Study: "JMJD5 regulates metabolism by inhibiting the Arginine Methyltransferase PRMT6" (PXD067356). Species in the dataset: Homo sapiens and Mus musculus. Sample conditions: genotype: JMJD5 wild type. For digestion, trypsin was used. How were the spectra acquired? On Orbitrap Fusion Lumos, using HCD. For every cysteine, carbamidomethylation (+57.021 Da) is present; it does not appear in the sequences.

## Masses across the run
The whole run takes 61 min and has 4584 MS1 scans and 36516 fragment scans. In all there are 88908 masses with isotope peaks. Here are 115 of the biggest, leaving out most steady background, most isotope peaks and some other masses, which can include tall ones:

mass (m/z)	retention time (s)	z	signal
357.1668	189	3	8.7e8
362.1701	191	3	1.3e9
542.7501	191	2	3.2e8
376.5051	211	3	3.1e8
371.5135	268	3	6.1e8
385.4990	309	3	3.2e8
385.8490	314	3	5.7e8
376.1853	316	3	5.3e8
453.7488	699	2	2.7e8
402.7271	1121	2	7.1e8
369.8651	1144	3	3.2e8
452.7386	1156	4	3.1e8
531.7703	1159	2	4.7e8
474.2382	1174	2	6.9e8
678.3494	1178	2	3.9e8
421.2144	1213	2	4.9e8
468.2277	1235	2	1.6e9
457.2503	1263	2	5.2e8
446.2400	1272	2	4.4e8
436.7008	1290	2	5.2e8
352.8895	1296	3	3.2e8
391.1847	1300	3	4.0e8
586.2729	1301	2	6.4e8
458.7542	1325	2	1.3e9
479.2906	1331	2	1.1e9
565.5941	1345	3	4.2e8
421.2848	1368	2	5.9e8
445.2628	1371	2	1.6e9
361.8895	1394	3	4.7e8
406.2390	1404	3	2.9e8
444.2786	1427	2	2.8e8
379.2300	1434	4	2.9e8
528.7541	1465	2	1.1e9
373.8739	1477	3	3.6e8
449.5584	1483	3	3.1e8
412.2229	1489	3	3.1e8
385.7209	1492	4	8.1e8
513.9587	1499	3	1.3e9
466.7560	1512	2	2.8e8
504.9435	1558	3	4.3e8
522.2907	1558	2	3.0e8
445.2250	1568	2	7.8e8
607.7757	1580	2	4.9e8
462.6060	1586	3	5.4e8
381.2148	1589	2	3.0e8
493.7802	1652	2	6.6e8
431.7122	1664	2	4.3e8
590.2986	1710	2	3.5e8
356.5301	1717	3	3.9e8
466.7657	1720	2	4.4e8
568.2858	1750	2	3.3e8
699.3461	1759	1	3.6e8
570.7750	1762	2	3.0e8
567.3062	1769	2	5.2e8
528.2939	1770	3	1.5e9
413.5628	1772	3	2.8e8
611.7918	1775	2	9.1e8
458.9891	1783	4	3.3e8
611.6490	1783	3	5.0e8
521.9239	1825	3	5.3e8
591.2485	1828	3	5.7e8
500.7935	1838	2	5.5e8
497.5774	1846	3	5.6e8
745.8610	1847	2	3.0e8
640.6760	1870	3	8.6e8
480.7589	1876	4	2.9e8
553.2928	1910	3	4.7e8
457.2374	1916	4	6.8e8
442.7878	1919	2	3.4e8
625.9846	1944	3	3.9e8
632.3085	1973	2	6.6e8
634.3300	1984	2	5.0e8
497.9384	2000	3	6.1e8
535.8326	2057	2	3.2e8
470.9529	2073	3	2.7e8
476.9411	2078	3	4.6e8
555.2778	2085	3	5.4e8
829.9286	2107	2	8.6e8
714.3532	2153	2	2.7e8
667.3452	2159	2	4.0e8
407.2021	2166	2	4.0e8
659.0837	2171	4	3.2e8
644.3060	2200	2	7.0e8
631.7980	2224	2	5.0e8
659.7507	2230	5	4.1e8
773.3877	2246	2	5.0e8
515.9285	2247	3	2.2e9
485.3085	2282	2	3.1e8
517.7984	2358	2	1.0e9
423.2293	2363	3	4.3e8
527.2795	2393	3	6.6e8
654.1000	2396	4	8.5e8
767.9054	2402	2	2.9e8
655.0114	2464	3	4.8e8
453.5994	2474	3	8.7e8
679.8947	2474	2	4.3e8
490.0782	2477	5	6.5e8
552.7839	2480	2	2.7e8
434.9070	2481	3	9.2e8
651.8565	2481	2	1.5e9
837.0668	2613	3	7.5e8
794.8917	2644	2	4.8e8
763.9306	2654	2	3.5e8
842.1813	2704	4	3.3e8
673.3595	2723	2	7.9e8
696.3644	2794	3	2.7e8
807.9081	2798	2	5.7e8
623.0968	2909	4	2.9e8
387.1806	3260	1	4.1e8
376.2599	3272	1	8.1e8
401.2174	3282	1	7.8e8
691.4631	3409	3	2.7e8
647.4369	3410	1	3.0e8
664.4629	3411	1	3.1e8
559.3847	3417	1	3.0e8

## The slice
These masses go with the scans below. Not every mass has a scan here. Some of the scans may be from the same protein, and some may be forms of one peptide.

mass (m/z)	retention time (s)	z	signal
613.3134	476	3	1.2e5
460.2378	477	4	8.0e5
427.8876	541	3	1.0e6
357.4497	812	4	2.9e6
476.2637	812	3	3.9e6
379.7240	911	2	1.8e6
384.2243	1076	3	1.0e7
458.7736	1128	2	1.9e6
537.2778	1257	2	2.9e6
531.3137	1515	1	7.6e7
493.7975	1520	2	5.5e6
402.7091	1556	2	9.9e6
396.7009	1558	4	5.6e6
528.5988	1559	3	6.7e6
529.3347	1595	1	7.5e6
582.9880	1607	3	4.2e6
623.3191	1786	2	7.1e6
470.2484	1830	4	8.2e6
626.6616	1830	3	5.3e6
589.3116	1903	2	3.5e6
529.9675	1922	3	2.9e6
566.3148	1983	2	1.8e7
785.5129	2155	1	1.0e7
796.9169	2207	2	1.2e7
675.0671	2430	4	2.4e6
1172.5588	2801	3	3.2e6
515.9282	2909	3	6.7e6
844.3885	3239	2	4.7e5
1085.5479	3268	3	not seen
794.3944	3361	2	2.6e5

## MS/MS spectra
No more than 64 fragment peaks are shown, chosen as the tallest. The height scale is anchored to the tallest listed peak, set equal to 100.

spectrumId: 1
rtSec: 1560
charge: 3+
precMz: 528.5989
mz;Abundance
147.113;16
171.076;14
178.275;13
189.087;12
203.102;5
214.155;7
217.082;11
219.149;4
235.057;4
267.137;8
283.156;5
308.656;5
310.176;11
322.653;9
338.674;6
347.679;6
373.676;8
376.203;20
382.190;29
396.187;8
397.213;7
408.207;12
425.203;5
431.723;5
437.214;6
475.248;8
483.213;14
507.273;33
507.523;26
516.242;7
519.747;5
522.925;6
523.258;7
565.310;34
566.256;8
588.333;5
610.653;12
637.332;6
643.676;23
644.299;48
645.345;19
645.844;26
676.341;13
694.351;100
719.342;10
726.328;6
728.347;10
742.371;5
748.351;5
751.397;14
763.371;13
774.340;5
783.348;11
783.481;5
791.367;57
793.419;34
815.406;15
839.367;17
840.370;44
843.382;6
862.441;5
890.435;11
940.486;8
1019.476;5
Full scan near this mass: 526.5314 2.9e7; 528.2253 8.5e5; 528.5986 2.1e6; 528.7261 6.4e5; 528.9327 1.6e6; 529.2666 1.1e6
Top candidate: TEREQFVEFRDK
Chance of being right: 0.99
Other possibilities: none found
Protein: Calumenin (CALU, O43852)
Matched peaks: 694.35 y5; 791.37 b6; 644.30 b5; 565.31 y4; 793.42 y6; 147.11 y1; 676.34 y5-H2O; 763.37 a6; 890.44 b7; 719.34 b11++; 322.65 b5++; 396.19 b6++; 940.49 y7; 397.21 y6++; 516.24 b4; 523.26 internal FVEF; 522.93 precursor-NH3+++; 347.68 y5++; 338.67 y5-H2O++; 774.34 b6-NH3; 203.10 a2; 862.44 a7; 1019.48 b8; 283.16 y4++

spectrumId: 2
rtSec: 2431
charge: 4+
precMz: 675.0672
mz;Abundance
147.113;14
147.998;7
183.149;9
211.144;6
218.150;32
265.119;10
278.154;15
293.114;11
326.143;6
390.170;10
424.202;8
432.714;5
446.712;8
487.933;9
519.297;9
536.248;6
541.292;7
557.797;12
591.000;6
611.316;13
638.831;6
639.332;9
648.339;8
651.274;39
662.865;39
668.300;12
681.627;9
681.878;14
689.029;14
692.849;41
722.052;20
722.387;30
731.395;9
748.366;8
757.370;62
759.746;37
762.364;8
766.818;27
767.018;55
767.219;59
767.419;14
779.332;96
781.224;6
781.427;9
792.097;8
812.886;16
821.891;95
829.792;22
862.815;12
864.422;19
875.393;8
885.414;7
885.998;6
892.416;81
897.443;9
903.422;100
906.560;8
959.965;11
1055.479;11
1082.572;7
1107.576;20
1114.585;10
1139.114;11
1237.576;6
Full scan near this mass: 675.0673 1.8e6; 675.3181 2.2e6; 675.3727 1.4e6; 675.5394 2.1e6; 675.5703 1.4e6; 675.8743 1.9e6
Top candidate: SREYDQLYEEYTRTSQELQMK
Chance of being right: 0.99
Other possibilities: none found
Protein: Phosphatidylinositol 3-kinase regulatory subunit beta (PIK3R2, O00459)
Matched peaks: 903.42 y14++; 779.33 b6; 821.89 y13++; 892.42 b7; 757.37 y12++; 692.85 y11++; 651.27 b5; 864.42 a7; 812.89 y13-H2O++; 278.15 y2; 147.11 y1; 611.32 y10++; 959.97 y15++; 1055.48 b8; 293.11 internal EY; 265.12 internal YT; 390.17 b6++; 519.30 y4; 446.71 b7++; 648.34 y5; 875.39 b7-NH3; 748.37 y12-H2O++; 326.14 b5++; 536.25 b4

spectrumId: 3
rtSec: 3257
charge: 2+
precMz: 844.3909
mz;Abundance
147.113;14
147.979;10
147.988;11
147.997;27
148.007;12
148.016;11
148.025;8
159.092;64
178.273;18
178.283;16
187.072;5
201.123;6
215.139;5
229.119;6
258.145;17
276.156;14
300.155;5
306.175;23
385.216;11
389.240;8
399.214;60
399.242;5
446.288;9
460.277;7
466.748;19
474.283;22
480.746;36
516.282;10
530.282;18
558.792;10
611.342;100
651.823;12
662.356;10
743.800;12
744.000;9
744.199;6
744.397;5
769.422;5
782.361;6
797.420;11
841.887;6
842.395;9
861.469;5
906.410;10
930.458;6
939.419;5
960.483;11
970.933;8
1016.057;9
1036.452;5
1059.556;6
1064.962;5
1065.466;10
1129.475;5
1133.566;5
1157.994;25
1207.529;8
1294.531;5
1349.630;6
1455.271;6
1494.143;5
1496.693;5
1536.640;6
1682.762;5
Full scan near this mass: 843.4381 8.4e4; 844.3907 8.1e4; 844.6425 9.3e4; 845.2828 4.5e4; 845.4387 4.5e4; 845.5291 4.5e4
Top candidate: no reliable match
Several fragments fit a peptide of similar m/z: RAFVHWYVGEGMEEGEFSEAREDMAALEK (4+), giving 147.11 y1; 276.16 y2; 389.24 y3; 460.28 y4; 474.28 b4; 611.34 b5; 662.36 y6; 797.42 b6; 960.48 b7; 1059.56 b8; 1133.57 y10; 1349.63 y12; 1682.76 y15

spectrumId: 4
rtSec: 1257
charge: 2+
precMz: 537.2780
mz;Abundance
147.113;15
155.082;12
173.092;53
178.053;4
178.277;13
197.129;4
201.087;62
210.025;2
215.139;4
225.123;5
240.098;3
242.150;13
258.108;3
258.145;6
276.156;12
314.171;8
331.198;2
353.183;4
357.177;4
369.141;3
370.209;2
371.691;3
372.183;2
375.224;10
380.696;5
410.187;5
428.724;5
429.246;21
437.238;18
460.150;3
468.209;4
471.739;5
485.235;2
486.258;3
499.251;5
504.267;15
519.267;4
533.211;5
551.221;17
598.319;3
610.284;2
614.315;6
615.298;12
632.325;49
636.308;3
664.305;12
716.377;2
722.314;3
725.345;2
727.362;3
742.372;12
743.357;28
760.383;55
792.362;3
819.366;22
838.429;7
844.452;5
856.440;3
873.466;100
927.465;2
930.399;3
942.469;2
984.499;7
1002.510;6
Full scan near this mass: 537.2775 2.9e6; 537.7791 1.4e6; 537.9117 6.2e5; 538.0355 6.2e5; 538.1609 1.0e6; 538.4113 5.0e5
Top candidate: AELQQEVEK
Chance of being right: 0.99
Other possibilities: none found
Protein: Transcription factor MafG (MAFG, O15525)
Matched peaks: 873.47 y7; 201.09 b2; 760.38 y6; 173.09 a2; 632.33 y5; 743.36 y6-NH3; 437.24 y7++; 147.11 y1; 504.27 y4; 242.15 internal LQ; 742.37 y6-H2O; 276.16 y2; 615.30 y5-NH3; 375.22 y3; 314.17 b3; 984.50 y8-H2O; 614.32 y5-H2O; 1002.51 y8; 258.15 y2-H2O; 428.72 y7-NH3++; 499.25 internal ELQQ; 380.70 y6++; 357.18 internal QEV; 486.26 y4-H2O; 258.11 internal QE; 856.44 y7-NH3; 371.69 y6-H2O++; 240.10 internal QE-H2O; 370.21 internal LQQ; 485.24 internal QQEV; 372.18 y6-NH3++
Probable second peptide in the scan: HGPDSGLQPSCDVNK (3+), giving 551.22 b6; 664.31 b7; 722.31 y6; 792.36 b8; 819.37 y7

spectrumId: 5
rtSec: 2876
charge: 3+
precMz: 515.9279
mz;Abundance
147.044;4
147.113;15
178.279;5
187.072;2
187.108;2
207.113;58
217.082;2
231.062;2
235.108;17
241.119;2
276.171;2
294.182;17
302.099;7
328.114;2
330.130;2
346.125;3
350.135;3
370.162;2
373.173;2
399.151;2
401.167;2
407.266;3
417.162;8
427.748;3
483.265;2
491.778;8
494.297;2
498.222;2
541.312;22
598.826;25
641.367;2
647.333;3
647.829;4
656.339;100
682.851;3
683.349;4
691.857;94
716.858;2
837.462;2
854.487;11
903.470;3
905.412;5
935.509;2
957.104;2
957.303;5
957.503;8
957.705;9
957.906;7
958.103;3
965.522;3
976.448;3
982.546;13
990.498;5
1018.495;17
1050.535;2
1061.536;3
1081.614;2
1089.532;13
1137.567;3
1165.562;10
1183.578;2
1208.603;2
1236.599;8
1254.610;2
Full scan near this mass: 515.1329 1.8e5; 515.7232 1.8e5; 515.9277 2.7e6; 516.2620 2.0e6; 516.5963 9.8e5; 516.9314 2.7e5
Top candidate: none found

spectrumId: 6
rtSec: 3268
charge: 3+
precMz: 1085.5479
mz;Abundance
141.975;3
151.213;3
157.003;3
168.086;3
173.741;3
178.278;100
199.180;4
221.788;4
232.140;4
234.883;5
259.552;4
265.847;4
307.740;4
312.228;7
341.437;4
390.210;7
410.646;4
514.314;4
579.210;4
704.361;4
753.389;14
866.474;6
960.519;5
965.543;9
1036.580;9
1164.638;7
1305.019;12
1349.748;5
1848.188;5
Top candidate: unidentified

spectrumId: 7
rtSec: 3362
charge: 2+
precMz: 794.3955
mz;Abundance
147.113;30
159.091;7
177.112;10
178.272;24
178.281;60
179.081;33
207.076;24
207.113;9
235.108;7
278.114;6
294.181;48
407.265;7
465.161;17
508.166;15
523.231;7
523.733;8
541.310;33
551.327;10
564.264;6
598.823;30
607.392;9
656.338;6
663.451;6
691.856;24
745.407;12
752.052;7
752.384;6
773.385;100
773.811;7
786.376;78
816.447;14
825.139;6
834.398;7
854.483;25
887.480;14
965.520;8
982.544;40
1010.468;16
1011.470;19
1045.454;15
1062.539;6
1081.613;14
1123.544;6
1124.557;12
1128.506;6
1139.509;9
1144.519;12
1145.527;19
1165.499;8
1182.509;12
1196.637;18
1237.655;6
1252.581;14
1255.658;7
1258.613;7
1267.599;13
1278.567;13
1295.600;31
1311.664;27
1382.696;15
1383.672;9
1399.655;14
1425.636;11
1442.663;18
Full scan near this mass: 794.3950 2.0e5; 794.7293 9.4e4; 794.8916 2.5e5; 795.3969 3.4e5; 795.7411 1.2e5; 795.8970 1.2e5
Top candidate: unidentified

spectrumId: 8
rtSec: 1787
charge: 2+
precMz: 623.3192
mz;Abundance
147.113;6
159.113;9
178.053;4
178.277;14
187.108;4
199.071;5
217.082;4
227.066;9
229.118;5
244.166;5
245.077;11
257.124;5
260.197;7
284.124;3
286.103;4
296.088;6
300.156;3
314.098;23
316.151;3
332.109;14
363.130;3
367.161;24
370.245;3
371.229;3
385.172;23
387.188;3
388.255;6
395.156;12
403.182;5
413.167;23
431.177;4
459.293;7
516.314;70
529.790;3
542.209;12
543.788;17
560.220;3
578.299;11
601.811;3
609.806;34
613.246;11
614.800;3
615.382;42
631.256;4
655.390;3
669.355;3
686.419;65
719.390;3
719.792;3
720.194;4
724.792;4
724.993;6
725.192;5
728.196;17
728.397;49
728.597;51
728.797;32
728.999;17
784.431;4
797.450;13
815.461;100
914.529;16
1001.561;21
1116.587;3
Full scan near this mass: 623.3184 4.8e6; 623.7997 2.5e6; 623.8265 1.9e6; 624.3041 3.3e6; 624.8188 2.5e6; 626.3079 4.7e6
Top candidate: EDSVEAVGAQLK
Chance of being right: 0.99
Other possibilities: none found
Protein: Phosphatidylinositol 3-kinase regulatory subunit beta (PIK3R2, O00459)
Matched peaks: 815.46 y8; 516.31 y5; 686.42 y7; 615.38 y6; 413.17 b4-H2O; 314.10 b3-H2O; 1001.56 y10; 914.53 y9; 332.11 b3; 797.45 y8-H2O; 542.21 b5-H2O; 613.25 b6-H2O; 245.08 b2; 227.07 b2-H2O; 159.11 internal SV-CO; 459.29 y4; 260.20 y2; 388.26 y3; 147.11 y1; 229.12 internal VE; 403.18 a4; 257.12 internal GAQ; 187.11 internal SV; 217.08 a2; 431.18 b4; 631.26 b6; 1116.59 y11; 387.19 internal SVEA; 300.16 internal VEA; 371.23 y3-NH3; 614.80 precursor-NH3++; 316.15 internal SVE; 370.25 y3-H2O; 560.22 b5

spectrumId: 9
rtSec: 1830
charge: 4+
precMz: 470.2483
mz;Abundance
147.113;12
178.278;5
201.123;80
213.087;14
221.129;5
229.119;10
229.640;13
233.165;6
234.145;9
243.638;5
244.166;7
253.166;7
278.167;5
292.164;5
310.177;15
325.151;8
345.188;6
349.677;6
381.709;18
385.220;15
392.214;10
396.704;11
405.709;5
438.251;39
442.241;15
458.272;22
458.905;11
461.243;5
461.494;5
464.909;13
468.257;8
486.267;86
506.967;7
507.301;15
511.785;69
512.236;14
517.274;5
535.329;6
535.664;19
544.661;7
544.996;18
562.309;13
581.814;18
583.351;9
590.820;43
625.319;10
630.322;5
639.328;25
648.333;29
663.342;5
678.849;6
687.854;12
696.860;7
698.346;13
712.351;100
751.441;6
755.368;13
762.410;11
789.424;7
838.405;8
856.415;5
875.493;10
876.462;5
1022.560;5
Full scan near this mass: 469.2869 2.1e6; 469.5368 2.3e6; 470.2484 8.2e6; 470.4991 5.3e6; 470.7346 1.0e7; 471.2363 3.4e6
Top candidate: LRDTPDGTFLVRDASSK
Chance of being right: 0.99
Other possibilities: none found
Protein: Phosphatidylinositol 3-kinase regulatory subunit beta (PIK3R2, O00459)
Matched peaks: 486.27 b4; 511.79 y9++; 590.82 y11++; 438.25 y8++; 648.33 y12++; 639.33 y12-H2O++; 458.27 a4; 381.71 y7++; 581.81 y11-H2O++; 385.22 b3; 442.24 internal VRDA; 213.09 internal PD; 562.31 y10++; 698.35 b6; 755.37 b7; 464.91 y13+++; 147.11 y1; 687.85 y13-H2O++; 762.41 y7; 392.21 y4; 875.49 y8; 234.15 y2; 468.26 b4-H2O; 838.41 b8-H2O; 253.17 b2-NH3; 696.86 y13++; 349.68 b6++; 663.34 y6; 292.16 b5++; 856.42 b8; 243.64 b4++; 1022.56 y9

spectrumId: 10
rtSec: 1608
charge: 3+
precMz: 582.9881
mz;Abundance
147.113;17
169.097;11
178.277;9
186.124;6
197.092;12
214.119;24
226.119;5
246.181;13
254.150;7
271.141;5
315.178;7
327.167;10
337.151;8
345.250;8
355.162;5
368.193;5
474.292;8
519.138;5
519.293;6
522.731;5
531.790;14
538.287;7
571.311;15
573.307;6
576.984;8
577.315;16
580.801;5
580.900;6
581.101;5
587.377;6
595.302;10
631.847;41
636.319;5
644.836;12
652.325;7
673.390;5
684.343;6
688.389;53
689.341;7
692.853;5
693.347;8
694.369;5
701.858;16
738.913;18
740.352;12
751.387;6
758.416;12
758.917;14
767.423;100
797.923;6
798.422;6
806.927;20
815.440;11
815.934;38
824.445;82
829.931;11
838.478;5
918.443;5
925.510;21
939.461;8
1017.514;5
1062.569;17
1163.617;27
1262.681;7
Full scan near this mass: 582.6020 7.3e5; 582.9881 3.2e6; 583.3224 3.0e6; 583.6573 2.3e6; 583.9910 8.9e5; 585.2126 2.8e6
Top candidate: VNGTLVTHSNHLEVVK
Chance of being right: 0.99
Other possibilities: none found
Protein: Rho guanine nucleotide exchange factor 12 (ARHGEF12, Q9NZN5)
Matched peaks: 767.42 y14++; 824.45 y15++; 688.39 y12++; 631.85 y11++; 815.93 y15-NH3++; 1163.62 y10; 214.12 b2; 925.51 y8; 738.91 y13++; 1062.57 y9; 147.11 y1; 577.32 precursor-NH3+++; 701.86 b13++; 531.79 y9++; 758.92 y14-NH3++; 246.18 y2; 197.09 b2-NH3; 758.42 y14-H2O++; 815.44 y15-H2O++; 345.25 y3; 693.35 b13-NH3++; 474.29 y4; 576.98 precursor-H2O+++; 1262.68 y11; 751.39 b14++; 186.12 a2; 587.38 y5; 573.31 y10-H2O++; 271.14 b3; 692.85 b13-H2O++; 355.16 b4-NH3; 838.48 y7

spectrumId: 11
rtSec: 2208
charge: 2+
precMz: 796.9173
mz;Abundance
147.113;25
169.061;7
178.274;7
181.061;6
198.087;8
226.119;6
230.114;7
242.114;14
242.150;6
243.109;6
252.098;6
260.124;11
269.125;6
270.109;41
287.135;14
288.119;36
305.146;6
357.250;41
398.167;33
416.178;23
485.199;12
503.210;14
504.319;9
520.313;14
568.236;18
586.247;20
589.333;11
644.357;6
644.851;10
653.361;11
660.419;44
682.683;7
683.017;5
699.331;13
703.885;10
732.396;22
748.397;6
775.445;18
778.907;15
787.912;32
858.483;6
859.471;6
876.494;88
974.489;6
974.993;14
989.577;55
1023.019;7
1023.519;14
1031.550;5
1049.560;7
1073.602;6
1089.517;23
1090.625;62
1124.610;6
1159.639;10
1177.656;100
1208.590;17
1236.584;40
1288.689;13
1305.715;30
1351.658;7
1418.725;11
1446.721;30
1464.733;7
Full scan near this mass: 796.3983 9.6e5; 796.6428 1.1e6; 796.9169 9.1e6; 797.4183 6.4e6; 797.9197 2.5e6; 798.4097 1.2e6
Top candidate: (ac)-SGTQSTITDRFPLK
Chance of being right: 0.99
Other possibilities: none found
Protein: Rho guanine nucleotide exchange factor 12 (ARHGEF12, Q9NZN5)
Matched peaks: 1177.66 y10; 876.49 y7; 1090.63 y9; 989.58 y8; 660.42 y5; 270.11 b3-H2O; 357.25 y3; 1236.58 b11; 288.12 b3; 398.17 b4-H2O; 787.91 precursor-H2O++; 1305.72 y11; 1446.72 b13; 147.11 y1; 1089.52 b10; 416.18 b4; 732.40 y13++; 586.25 b6-H2O; 775.45 y6; 1208.59 a11; 287.14 internal GTQ; 503.21 b5; 1288.69 y11-NH3; 699.33 b7-H2O; 485.20 b5-H2O; 1418.73 a13; 260.12 a3; 589.33 y10++; 653.36 y11++; 703.89 y12++; 644.85 y11-NH3++; 1159.64 y10-H2O; 504.32 y4; 230.11 internal TQ; 169.06 b2-H2O; 269.13 internal GTQ-H2O; 858.48 y7-H2O; 644.36 y11-H2O++; 1073.60 y9-NH3; 859.47 y7-NH3

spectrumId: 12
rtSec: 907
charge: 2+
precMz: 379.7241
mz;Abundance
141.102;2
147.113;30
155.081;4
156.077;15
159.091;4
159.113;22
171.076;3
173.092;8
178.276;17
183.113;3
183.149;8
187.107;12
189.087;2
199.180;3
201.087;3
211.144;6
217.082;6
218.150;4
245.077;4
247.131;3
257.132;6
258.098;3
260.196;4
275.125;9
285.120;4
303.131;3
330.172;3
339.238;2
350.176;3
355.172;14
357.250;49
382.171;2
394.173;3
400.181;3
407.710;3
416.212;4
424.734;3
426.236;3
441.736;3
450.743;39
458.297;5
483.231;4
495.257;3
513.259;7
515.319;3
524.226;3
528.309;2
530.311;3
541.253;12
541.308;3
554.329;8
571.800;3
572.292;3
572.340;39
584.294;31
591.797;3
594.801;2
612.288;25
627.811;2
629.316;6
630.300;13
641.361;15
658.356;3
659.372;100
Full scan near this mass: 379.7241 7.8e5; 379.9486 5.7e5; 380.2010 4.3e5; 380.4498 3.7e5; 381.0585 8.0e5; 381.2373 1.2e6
Top candidate: VSGGTPIK
Chance of being right: 0.99
Other possibilities: none found
Protein: Gamma-adducin (ADD3, Q9UEY8)
Matched peaks: 659.37 y7; 357.25 y3; 572.34 y6; 147.11 y1; 159.11 a2; 641.36 y7-H2O; 187.11 b2; 183.15 internal PI-CO; 554.33 y6-H2O; 211.14 internal PI; 458.30 y4; 260.20 y2; 515.32 y5; 303.13 internal SGGT; 339.24 y3-H2O

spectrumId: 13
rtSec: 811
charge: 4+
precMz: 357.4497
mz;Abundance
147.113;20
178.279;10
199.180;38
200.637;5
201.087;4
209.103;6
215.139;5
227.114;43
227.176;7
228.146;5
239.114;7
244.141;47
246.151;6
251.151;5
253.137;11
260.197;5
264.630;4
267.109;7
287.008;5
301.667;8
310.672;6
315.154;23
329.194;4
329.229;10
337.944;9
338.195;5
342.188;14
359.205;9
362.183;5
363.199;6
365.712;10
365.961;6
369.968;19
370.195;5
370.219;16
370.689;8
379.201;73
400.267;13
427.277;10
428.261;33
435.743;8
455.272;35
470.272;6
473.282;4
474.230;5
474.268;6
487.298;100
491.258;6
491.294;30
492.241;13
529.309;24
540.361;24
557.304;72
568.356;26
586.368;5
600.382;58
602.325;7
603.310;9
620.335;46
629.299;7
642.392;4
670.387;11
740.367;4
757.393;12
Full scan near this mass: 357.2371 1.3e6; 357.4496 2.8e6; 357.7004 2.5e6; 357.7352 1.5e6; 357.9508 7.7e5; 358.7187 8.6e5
Top candidate: SRIAEIHESRTK
Chance of being right: 0.99
Other possibilities: none found
Protein: Phosphatidylinositol 3-kinase regulatory subunit beta (PIK3R2, O00459)
Matched peaks: 379.20 y6++; 557.30 b5; 244.14 b2; 620.34 y5; 227.11 b2-NH3; 428.26 b4; 491.29 y4; 529.31 a5; 147.11 y1; 400.27 a4; 757.39 y6; 253.14 y6+++; 670.39 b6; 329.23 a3; 603.31 y5-NH3; 435.74 y7++; 370.69 y6-NH3++; 301.67 y5-H2O++; 602.33 y5-H2O; 267.11 internal HE; 239.11 internal HE-CO; 474.27 y4-NH3; 491.26 y8-H2O++; 246.15 y4++; 310.67 y5++; 470.27 internal RIAE; 251.15 internal IH; 370.20 y6-H2O++; 474.23 internal ESRT; 201.09 internal AE; 642.39 a6; 740.37 y6-NH3; 473.28 y4-H2O

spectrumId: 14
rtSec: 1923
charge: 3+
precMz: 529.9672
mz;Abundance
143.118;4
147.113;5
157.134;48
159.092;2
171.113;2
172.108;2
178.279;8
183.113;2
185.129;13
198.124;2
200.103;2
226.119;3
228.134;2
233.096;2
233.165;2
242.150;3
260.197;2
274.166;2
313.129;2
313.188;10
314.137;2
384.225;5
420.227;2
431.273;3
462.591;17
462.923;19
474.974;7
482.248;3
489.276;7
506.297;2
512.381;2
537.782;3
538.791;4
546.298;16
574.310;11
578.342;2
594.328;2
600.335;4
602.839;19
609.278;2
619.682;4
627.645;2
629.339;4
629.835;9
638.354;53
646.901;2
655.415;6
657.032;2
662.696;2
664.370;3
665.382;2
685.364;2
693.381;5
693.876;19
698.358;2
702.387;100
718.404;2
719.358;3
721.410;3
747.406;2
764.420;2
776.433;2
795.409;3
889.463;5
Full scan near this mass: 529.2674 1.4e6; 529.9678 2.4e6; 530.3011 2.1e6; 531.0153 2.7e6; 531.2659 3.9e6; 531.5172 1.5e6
Top candidate: AIQALNGRWFAGRK
Chance of being right: 0.99
Other possibilities: none found
Protein: Poly(U)-binding-splicing factor PUF60 (PUF60, Q9UHX1)
Matched peaks: 702.39 y12++; 638.35 y11++; 157.13 a2; 602.84 y10++; 693.88 y12-NH3++; 546.30 y9++; 185.13 b2; 313.19 b3; 489.28 y8++; 147.11 y1; 384.23 b4; 431.27 y4; 242.15 internal IQ; 537.78 y9-NH3++; 578.34 y5; 594.33 b6-NH3; 200.10 internal QA; 764.42 y6; 228.13 internal LN; 159.09 Imm-W; 172.11 y3-NH3++

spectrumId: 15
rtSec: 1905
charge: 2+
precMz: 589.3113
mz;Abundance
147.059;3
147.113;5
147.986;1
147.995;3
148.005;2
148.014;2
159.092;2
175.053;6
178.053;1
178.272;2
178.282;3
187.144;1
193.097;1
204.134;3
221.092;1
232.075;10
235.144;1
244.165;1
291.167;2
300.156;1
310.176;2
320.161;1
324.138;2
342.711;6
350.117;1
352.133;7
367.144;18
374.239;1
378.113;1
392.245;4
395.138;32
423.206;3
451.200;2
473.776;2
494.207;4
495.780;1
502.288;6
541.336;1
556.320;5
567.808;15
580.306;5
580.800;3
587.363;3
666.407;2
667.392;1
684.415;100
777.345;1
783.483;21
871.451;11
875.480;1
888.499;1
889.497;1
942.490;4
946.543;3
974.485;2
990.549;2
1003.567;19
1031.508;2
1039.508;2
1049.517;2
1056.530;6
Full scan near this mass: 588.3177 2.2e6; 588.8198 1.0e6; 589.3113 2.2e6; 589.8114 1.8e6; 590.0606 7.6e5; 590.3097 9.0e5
Top candidate: no reliable match

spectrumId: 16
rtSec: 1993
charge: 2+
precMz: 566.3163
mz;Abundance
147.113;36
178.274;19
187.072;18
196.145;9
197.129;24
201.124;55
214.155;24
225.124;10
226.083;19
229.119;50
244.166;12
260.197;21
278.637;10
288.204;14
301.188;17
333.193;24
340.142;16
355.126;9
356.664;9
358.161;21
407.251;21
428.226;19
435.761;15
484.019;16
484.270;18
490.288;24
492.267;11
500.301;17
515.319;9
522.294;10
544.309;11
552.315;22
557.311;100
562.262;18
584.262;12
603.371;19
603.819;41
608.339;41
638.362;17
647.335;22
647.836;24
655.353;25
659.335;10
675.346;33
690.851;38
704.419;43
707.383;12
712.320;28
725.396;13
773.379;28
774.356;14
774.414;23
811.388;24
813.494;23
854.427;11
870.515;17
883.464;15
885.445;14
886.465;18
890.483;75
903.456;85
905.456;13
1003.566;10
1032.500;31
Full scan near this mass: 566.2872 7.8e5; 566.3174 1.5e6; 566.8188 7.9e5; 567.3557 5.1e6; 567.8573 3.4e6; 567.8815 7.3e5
Top candidate: QLGETLTELK
Chance of being right: 0.99
Other possibilities: none found
Protein: SRC kinase signaling inhibitor 1 (SRCIN1, Q9C0H9)
Matched peaks: 557.31 precursor-H2O++; 890.48 y8; 704.42 y6; 147.11 y1; 490.29 y4; 214.16 a2; 260.20 y2; 603.37 y5; 854.43 b8-H2O; 1003.57 y9; 225.12 b2-NH3

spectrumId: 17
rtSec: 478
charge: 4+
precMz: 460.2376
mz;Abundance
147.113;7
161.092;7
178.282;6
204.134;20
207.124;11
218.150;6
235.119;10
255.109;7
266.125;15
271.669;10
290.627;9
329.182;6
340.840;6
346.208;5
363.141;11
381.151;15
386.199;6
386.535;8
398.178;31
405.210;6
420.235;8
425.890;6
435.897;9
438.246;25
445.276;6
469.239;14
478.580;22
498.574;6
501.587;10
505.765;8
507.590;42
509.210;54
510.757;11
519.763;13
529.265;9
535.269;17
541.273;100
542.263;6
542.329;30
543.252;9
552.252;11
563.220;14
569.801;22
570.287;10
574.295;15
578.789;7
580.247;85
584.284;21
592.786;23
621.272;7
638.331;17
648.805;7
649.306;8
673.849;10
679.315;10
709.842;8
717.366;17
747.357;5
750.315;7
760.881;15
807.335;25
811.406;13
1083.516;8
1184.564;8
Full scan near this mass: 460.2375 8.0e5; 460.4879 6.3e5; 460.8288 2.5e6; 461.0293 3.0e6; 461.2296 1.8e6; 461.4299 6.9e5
Top candidate: SRNRHSAQTEEPVQAK
Chance of being right: 0.99
Other possibilities: none found
Protein: Pericentriolar material 1 protein (PCM1, Q15154)
Matched peaks: 542.33 y5; 584.28 b10++; 469.24 b8++; 519.76 b9++; 510.76 b9-H2O++; 271.67 y5++; 649.31 b11++ isotope; 648.81 b11++; 147.11 y1; 405.21 b7++; 542.26 y10-NH3++; 445.28 y4; 218.15 y2; 329.18 y3-NH3; 346.21 y3
Probable second peptide in the scan: HQDQAVTSSAHHRGGHGVPHGK (5+), giving 204.13 y2; 266.13 b2; 381.15 b3; 438.25 y4; 509.21 b4; 580.25 b5; 679.32 b6

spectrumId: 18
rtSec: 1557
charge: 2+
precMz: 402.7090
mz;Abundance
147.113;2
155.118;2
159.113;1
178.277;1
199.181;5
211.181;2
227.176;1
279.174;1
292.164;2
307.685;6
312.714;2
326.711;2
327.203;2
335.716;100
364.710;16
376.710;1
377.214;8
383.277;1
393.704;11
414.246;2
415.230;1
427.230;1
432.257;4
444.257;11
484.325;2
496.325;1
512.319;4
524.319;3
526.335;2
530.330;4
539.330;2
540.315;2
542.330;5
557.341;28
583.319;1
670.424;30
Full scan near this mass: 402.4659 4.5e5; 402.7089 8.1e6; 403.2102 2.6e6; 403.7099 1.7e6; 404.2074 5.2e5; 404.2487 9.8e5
Top candidate: not identified

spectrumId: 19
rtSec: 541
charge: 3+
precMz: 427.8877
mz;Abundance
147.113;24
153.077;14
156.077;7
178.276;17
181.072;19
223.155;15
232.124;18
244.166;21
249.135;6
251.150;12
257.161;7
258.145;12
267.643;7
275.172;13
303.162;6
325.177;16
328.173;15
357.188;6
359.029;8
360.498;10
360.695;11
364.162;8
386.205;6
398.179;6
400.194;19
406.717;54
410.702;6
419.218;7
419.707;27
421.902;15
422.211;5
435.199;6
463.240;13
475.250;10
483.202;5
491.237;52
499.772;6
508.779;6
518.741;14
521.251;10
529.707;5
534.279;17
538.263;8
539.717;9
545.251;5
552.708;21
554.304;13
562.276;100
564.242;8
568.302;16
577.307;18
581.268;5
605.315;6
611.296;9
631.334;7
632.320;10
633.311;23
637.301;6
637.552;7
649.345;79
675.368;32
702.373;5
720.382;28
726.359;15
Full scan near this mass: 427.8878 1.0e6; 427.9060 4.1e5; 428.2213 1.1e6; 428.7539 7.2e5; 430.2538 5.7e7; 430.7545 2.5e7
Top candidate: NRGYAASCRVK
Chance of being right: 0.99
Other possibilities: none found
Protein: Transcription factor MafG (MAFG, O15525) (or a close relative)
Matched peaks: 562.28 b5; 649.35 y5; 491.24 b4; 720.38 y6; 147.11 y1; 633.31 b6; 534.28 a5; 325.18 y5++; 328.17 b3; 518.74 b9++; 463.24 a4; 360.70 y6++; 632.32 y5-NH3; 156.08 b3-NH3++; 631.33 y5-H2O; 605.32 a6; 702.37 y6-H2O; 545.25 b5-NH3; 422.21 precursor-NH3+++

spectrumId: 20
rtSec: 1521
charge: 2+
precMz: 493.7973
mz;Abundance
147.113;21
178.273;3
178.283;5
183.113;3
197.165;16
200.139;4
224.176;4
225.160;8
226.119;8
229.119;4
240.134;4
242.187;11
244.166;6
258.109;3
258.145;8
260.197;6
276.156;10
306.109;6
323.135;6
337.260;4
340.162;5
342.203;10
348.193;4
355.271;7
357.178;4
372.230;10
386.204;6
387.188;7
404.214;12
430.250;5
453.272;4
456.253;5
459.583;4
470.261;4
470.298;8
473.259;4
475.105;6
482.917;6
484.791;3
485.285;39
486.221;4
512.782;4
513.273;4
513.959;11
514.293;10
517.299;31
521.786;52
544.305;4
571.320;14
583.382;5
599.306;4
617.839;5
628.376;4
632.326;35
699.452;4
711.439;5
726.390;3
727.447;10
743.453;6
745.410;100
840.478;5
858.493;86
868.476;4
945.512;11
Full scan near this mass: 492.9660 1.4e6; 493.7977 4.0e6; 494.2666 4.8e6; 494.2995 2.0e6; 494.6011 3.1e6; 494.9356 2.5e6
Top candidate: KLIDIQEK
Chance of being right: 0.99
Other possibilities: none found
Protein: Pericentriolar material 1 protein (PCM1, Q15154) (or a close relative)
Matched peaks: 745.41 y6; 858.49 y7; 485.29 precursor-NH3++; 632.33 y5; 517.30 y4; 147.11 y1; 404.21 y3; 242.19 b2; 342.20 internal LID; 276.16 y2; 470.30 b4; 225.16 b2-NH3; 258.15 y2-H2O; 355.27 b3; 387.19 y3-NH3; 386.20 y3-H2O; 840.48 b7; 711.44 b6; 583.38 b5; 337.26 b3-H2O; 486.22 internal DIQE; 470.26 internal IDIQ; 357.18 internal DIQ; 229.12 internal ID; 224.18 b2-H2O; 453.27 b4-NH3; 258.11 internal QE; 484.79 precursor-H2O++

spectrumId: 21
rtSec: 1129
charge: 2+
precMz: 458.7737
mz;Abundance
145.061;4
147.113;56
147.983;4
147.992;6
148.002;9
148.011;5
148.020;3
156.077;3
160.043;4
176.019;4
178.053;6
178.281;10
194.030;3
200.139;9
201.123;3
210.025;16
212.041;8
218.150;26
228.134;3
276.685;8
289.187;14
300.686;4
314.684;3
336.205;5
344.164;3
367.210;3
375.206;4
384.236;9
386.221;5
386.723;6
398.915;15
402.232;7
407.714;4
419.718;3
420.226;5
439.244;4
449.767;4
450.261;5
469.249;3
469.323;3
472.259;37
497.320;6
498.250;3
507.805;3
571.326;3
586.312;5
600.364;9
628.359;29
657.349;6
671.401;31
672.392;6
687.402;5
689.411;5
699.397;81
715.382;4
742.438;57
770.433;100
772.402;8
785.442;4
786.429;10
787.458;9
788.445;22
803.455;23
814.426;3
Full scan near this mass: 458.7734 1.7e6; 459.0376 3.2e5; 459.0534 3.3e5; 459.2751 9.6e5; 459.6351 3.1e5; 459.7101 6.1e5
Top candidate: INRLMAAK
Chance of being right: 0.99
Other possibilities: none found
Protein: Pericentriolar material 1 protein (PCM1, Q15154)
Matched peaks: 770.43 b7; 699.40 b6; 742.44 a7; 147.11 y1; 671.40 a6; 628.36 b5; 218.15 y2; 803.46 y7; 289.19 y3; 786.43 y7-NH3; 384.24 b3; 600.36 a5; 200.14 a2; 402.23 y7++; 497.32 b4; 672.39 y6-NH3; 689.41 y6; 450.26 precursor-NH3++; 420.23 y4; 449.77 precursor-H2O++; 469.32 a4; 201.12 y2-NH3; 367.21 b3-NH3; 228.13 b2; 314.68 b5++

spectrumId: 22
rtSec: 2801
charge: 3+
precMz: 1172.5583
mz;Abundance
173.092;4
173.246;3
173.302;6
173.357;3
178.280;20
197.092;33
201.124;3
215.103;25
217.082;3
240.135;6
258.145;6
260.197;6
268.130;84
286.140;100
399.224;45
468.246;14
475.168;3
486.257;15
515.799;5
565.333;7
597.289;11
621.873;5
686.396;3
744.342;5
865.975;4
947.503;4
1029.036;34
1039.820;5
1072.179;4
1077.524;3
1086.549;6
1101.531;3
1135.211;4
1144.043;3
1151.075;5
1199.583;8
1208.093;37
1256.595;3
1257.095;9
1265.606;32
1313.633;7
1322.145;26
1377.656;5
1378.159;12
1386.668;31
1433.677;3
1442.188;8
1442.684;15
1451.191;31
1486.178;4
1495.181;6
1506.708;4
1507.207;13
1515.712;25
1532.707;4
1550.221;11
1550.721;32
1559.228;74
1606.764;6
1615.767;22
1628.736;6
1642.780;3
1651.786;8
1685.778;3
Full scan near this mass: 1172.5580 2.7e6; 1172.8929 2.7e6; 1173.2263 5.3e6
Top candidate: (ac)-ATALSEEELDNEDYYSLLNVRREASSEELK
Chance of being right: 0.99
Other possibilities: none found
Protein: DnaJ homolog subfamily C member 11 (DNAJC11, Q9NVH1)
Matched peaks: 286.14 b3; 268.13 b3-H2O; 1559.23 y26++; 399.22 b4; 1208.09 y20++; 1029.04 y17++; 197.09 b2-H2O; 1265.61 y21++; 1550.72 y26-NH3++; 1451.19 y24++; 1386.67 y23++; 1322.15 y22++; 1515.71 y25++; 215.10 b2; 1615.77 y27++; 1442.68 y24-NH3++; 486.26 b5; 468.25 b5-H2O; 1507.21 y25-NH3++; 1378.16 y23-NH3++; 1550.22 y26-H2O++; 597.29 b6-H2O; 1257.10 y21-NH3++; 1442.19 y24-H2O++; 1199.58 y20-NH3++; 1313.63 y22-NH3++; 258.15 a3; 1606.76 y27-H2O++; 1628.74 b28++; 260.20 y2; 1086.55 y18++; 1377.66 y23-H2O++; 1151.08 y19++; 744.34 b7; 1506.71 y25-H2O++; 865.98 y15++; 947.50 y16++; 173.09 internal TA; 475.17 internal SEEE; 217.08 internal SE; 201.12 internal LS; 1642.78 y28-NH3++; 1256.60 y21-H2O++

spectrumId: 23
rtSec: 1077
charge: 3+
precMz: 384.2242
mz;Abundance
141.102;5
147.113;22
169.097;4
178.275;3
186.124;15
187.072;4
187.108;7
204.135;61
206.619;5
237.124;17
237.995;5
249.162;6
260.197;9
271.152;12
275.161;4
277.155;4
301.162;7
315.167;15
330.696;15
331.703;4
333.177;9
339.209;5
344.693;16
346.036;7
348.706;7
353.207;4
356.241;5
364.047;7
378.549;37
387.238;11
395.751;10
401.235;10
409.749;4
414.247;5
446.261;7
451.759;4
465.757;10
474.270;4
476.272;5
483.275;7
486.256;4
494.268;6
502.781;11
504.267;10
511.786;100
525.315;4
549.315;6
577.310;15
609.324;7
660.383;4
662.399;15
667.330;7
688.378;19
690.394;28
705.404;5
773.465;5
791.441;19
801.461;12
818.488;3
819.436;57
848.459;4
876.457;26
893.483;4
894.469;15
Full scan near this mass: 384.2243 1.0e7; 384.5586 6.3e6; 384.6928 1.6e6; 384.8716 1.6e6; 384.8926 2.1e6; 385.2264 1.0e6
Top candidate: KGSRIYLEGK
Chance of being right: 0.99
Other possibilities: none found
Protein: Single-stranded DNA-binding protein, mitochondrial (SSBP1, Q04837)
Matched peaks: 511.79 y9++; 204.14 y2; 378.55 precursor-NH3+++; 147.11 y1; 688.38 b6-NH3; 344.69 b6-NH3++; 186.12 b2; 315.17 y3-H2O; 801.46 b7-NH3; 502.78 b9++; 401.24 b7-NH3++; 465.76 b8-NH3++; 333.18 y3; 187.11 y2-NH3; 446.26 y4; 483.28 y8++; 609.32 y5; 301.16 internal GSR; 494.27 b9-NH3++; 249.16 internal IY-CO; 705.40 b6; 206.62 b4-NH3++; 414.25 internal GSRI; 169.10 b2-NH3; 353.21 b6++; 525.32 b5-NH3; 187.07 internal EG; 409.75 b7++; 474.27 b8++; 277.16 internal IY; 818.49 b7

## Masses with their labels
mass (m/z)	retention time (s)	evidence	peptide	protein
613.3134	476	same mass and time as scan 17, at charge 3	SRNRHSAQTEEPVQAK	PCM1
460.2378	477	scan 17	SRNRHSAQTEEPVQAK	PCM1
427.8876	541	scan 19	NRGYAASCRVK	MAFG (or a close relative)
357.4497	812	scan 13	SRIAEIHESRTK	PIK3R2
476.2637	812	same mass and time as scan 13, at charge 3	SRIAEIHESRTK	PIK3R2
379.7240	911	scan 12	VSGGTPIK	ADD3
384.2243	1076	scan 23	KGSRIYLEGK	SSBP1
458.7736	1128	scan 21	INRLMAAK	PCM1
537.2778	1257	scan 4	AELQQEVEK	MAFG
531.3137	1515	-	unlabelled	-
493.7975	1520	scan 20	KLIDIQEK	PCM1 (or a close relative)
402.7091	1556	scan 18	unlabelled	-
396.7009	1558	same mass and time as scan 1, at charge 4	TEREQFVEFRDK	CALU
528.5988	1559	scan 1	TEREQFVEFRDK	CALU
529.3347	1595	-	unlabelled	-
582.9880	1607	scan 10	VNGTLVTHSNHLEVVK	ARHGEF12
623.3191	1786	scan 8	EDSVEAVGAQLK	PIK3R2
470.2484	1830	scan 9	LRDTPDGTFLVRDASSK	PIK3R2
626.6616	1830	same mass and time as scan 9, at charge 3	LRDTPDGTFLVRDASSK	PIK3R2
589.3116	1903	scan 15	unlabelled	-
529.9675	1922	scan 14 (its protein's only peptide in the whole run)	AIQALNGRWFAGRK	PUF60 (rests on one peptide)
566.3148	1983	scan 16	QLGETLTELK	SRCIN1
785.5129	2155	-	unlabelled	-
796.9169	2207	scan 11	(ac)-SGTQSTITDRFPLK	ARHGEF12
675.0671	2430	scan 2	SREYDQLYEEYTRTSQELQMK	PIK3R2
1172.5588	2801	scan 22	(ac)-ATALSEEELDNEDYYSLLNVRREASSEELK	DNAJC11
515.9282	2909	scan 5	unlabelled	-
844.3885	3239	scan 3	unlabelled	-
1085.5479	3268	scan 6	unlabelled	-
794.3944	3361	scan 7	unlabelled	-

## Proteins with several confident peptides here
- Scans 2, 8, 9 and 13: 4 peptides of Phosphatidylinositol 3-kinase regulatory subunit beta (PIK3R2, O00459). These scans cover residues 344-360, 436-447, 457-477 and 530-541 of its 728 residues.
- Scans 4 and 19: 2 peptides of Transcription factor MafG (MAFG, O15525). These scans cover residues 61-71 and 84-92 of its 162 residues. 1 of the peptides could also come from a close relative.
- Scans 10 and 11: 2 peptides of Rho guanine nucleotide exchange factor 12 (ARHGEF12, Q9NZN5). These scans cover residues 2-15 and 117-132 of its 1544 residues.
- Scans 17, 20 and 21: 3 peptides of Pericentriolar material 1 protein (PCM1, Q15154). These scans cover residues 659-666, 755-762 and 1330-1345 of its 2024 residues. 1 of the peptides could also come from a close relative.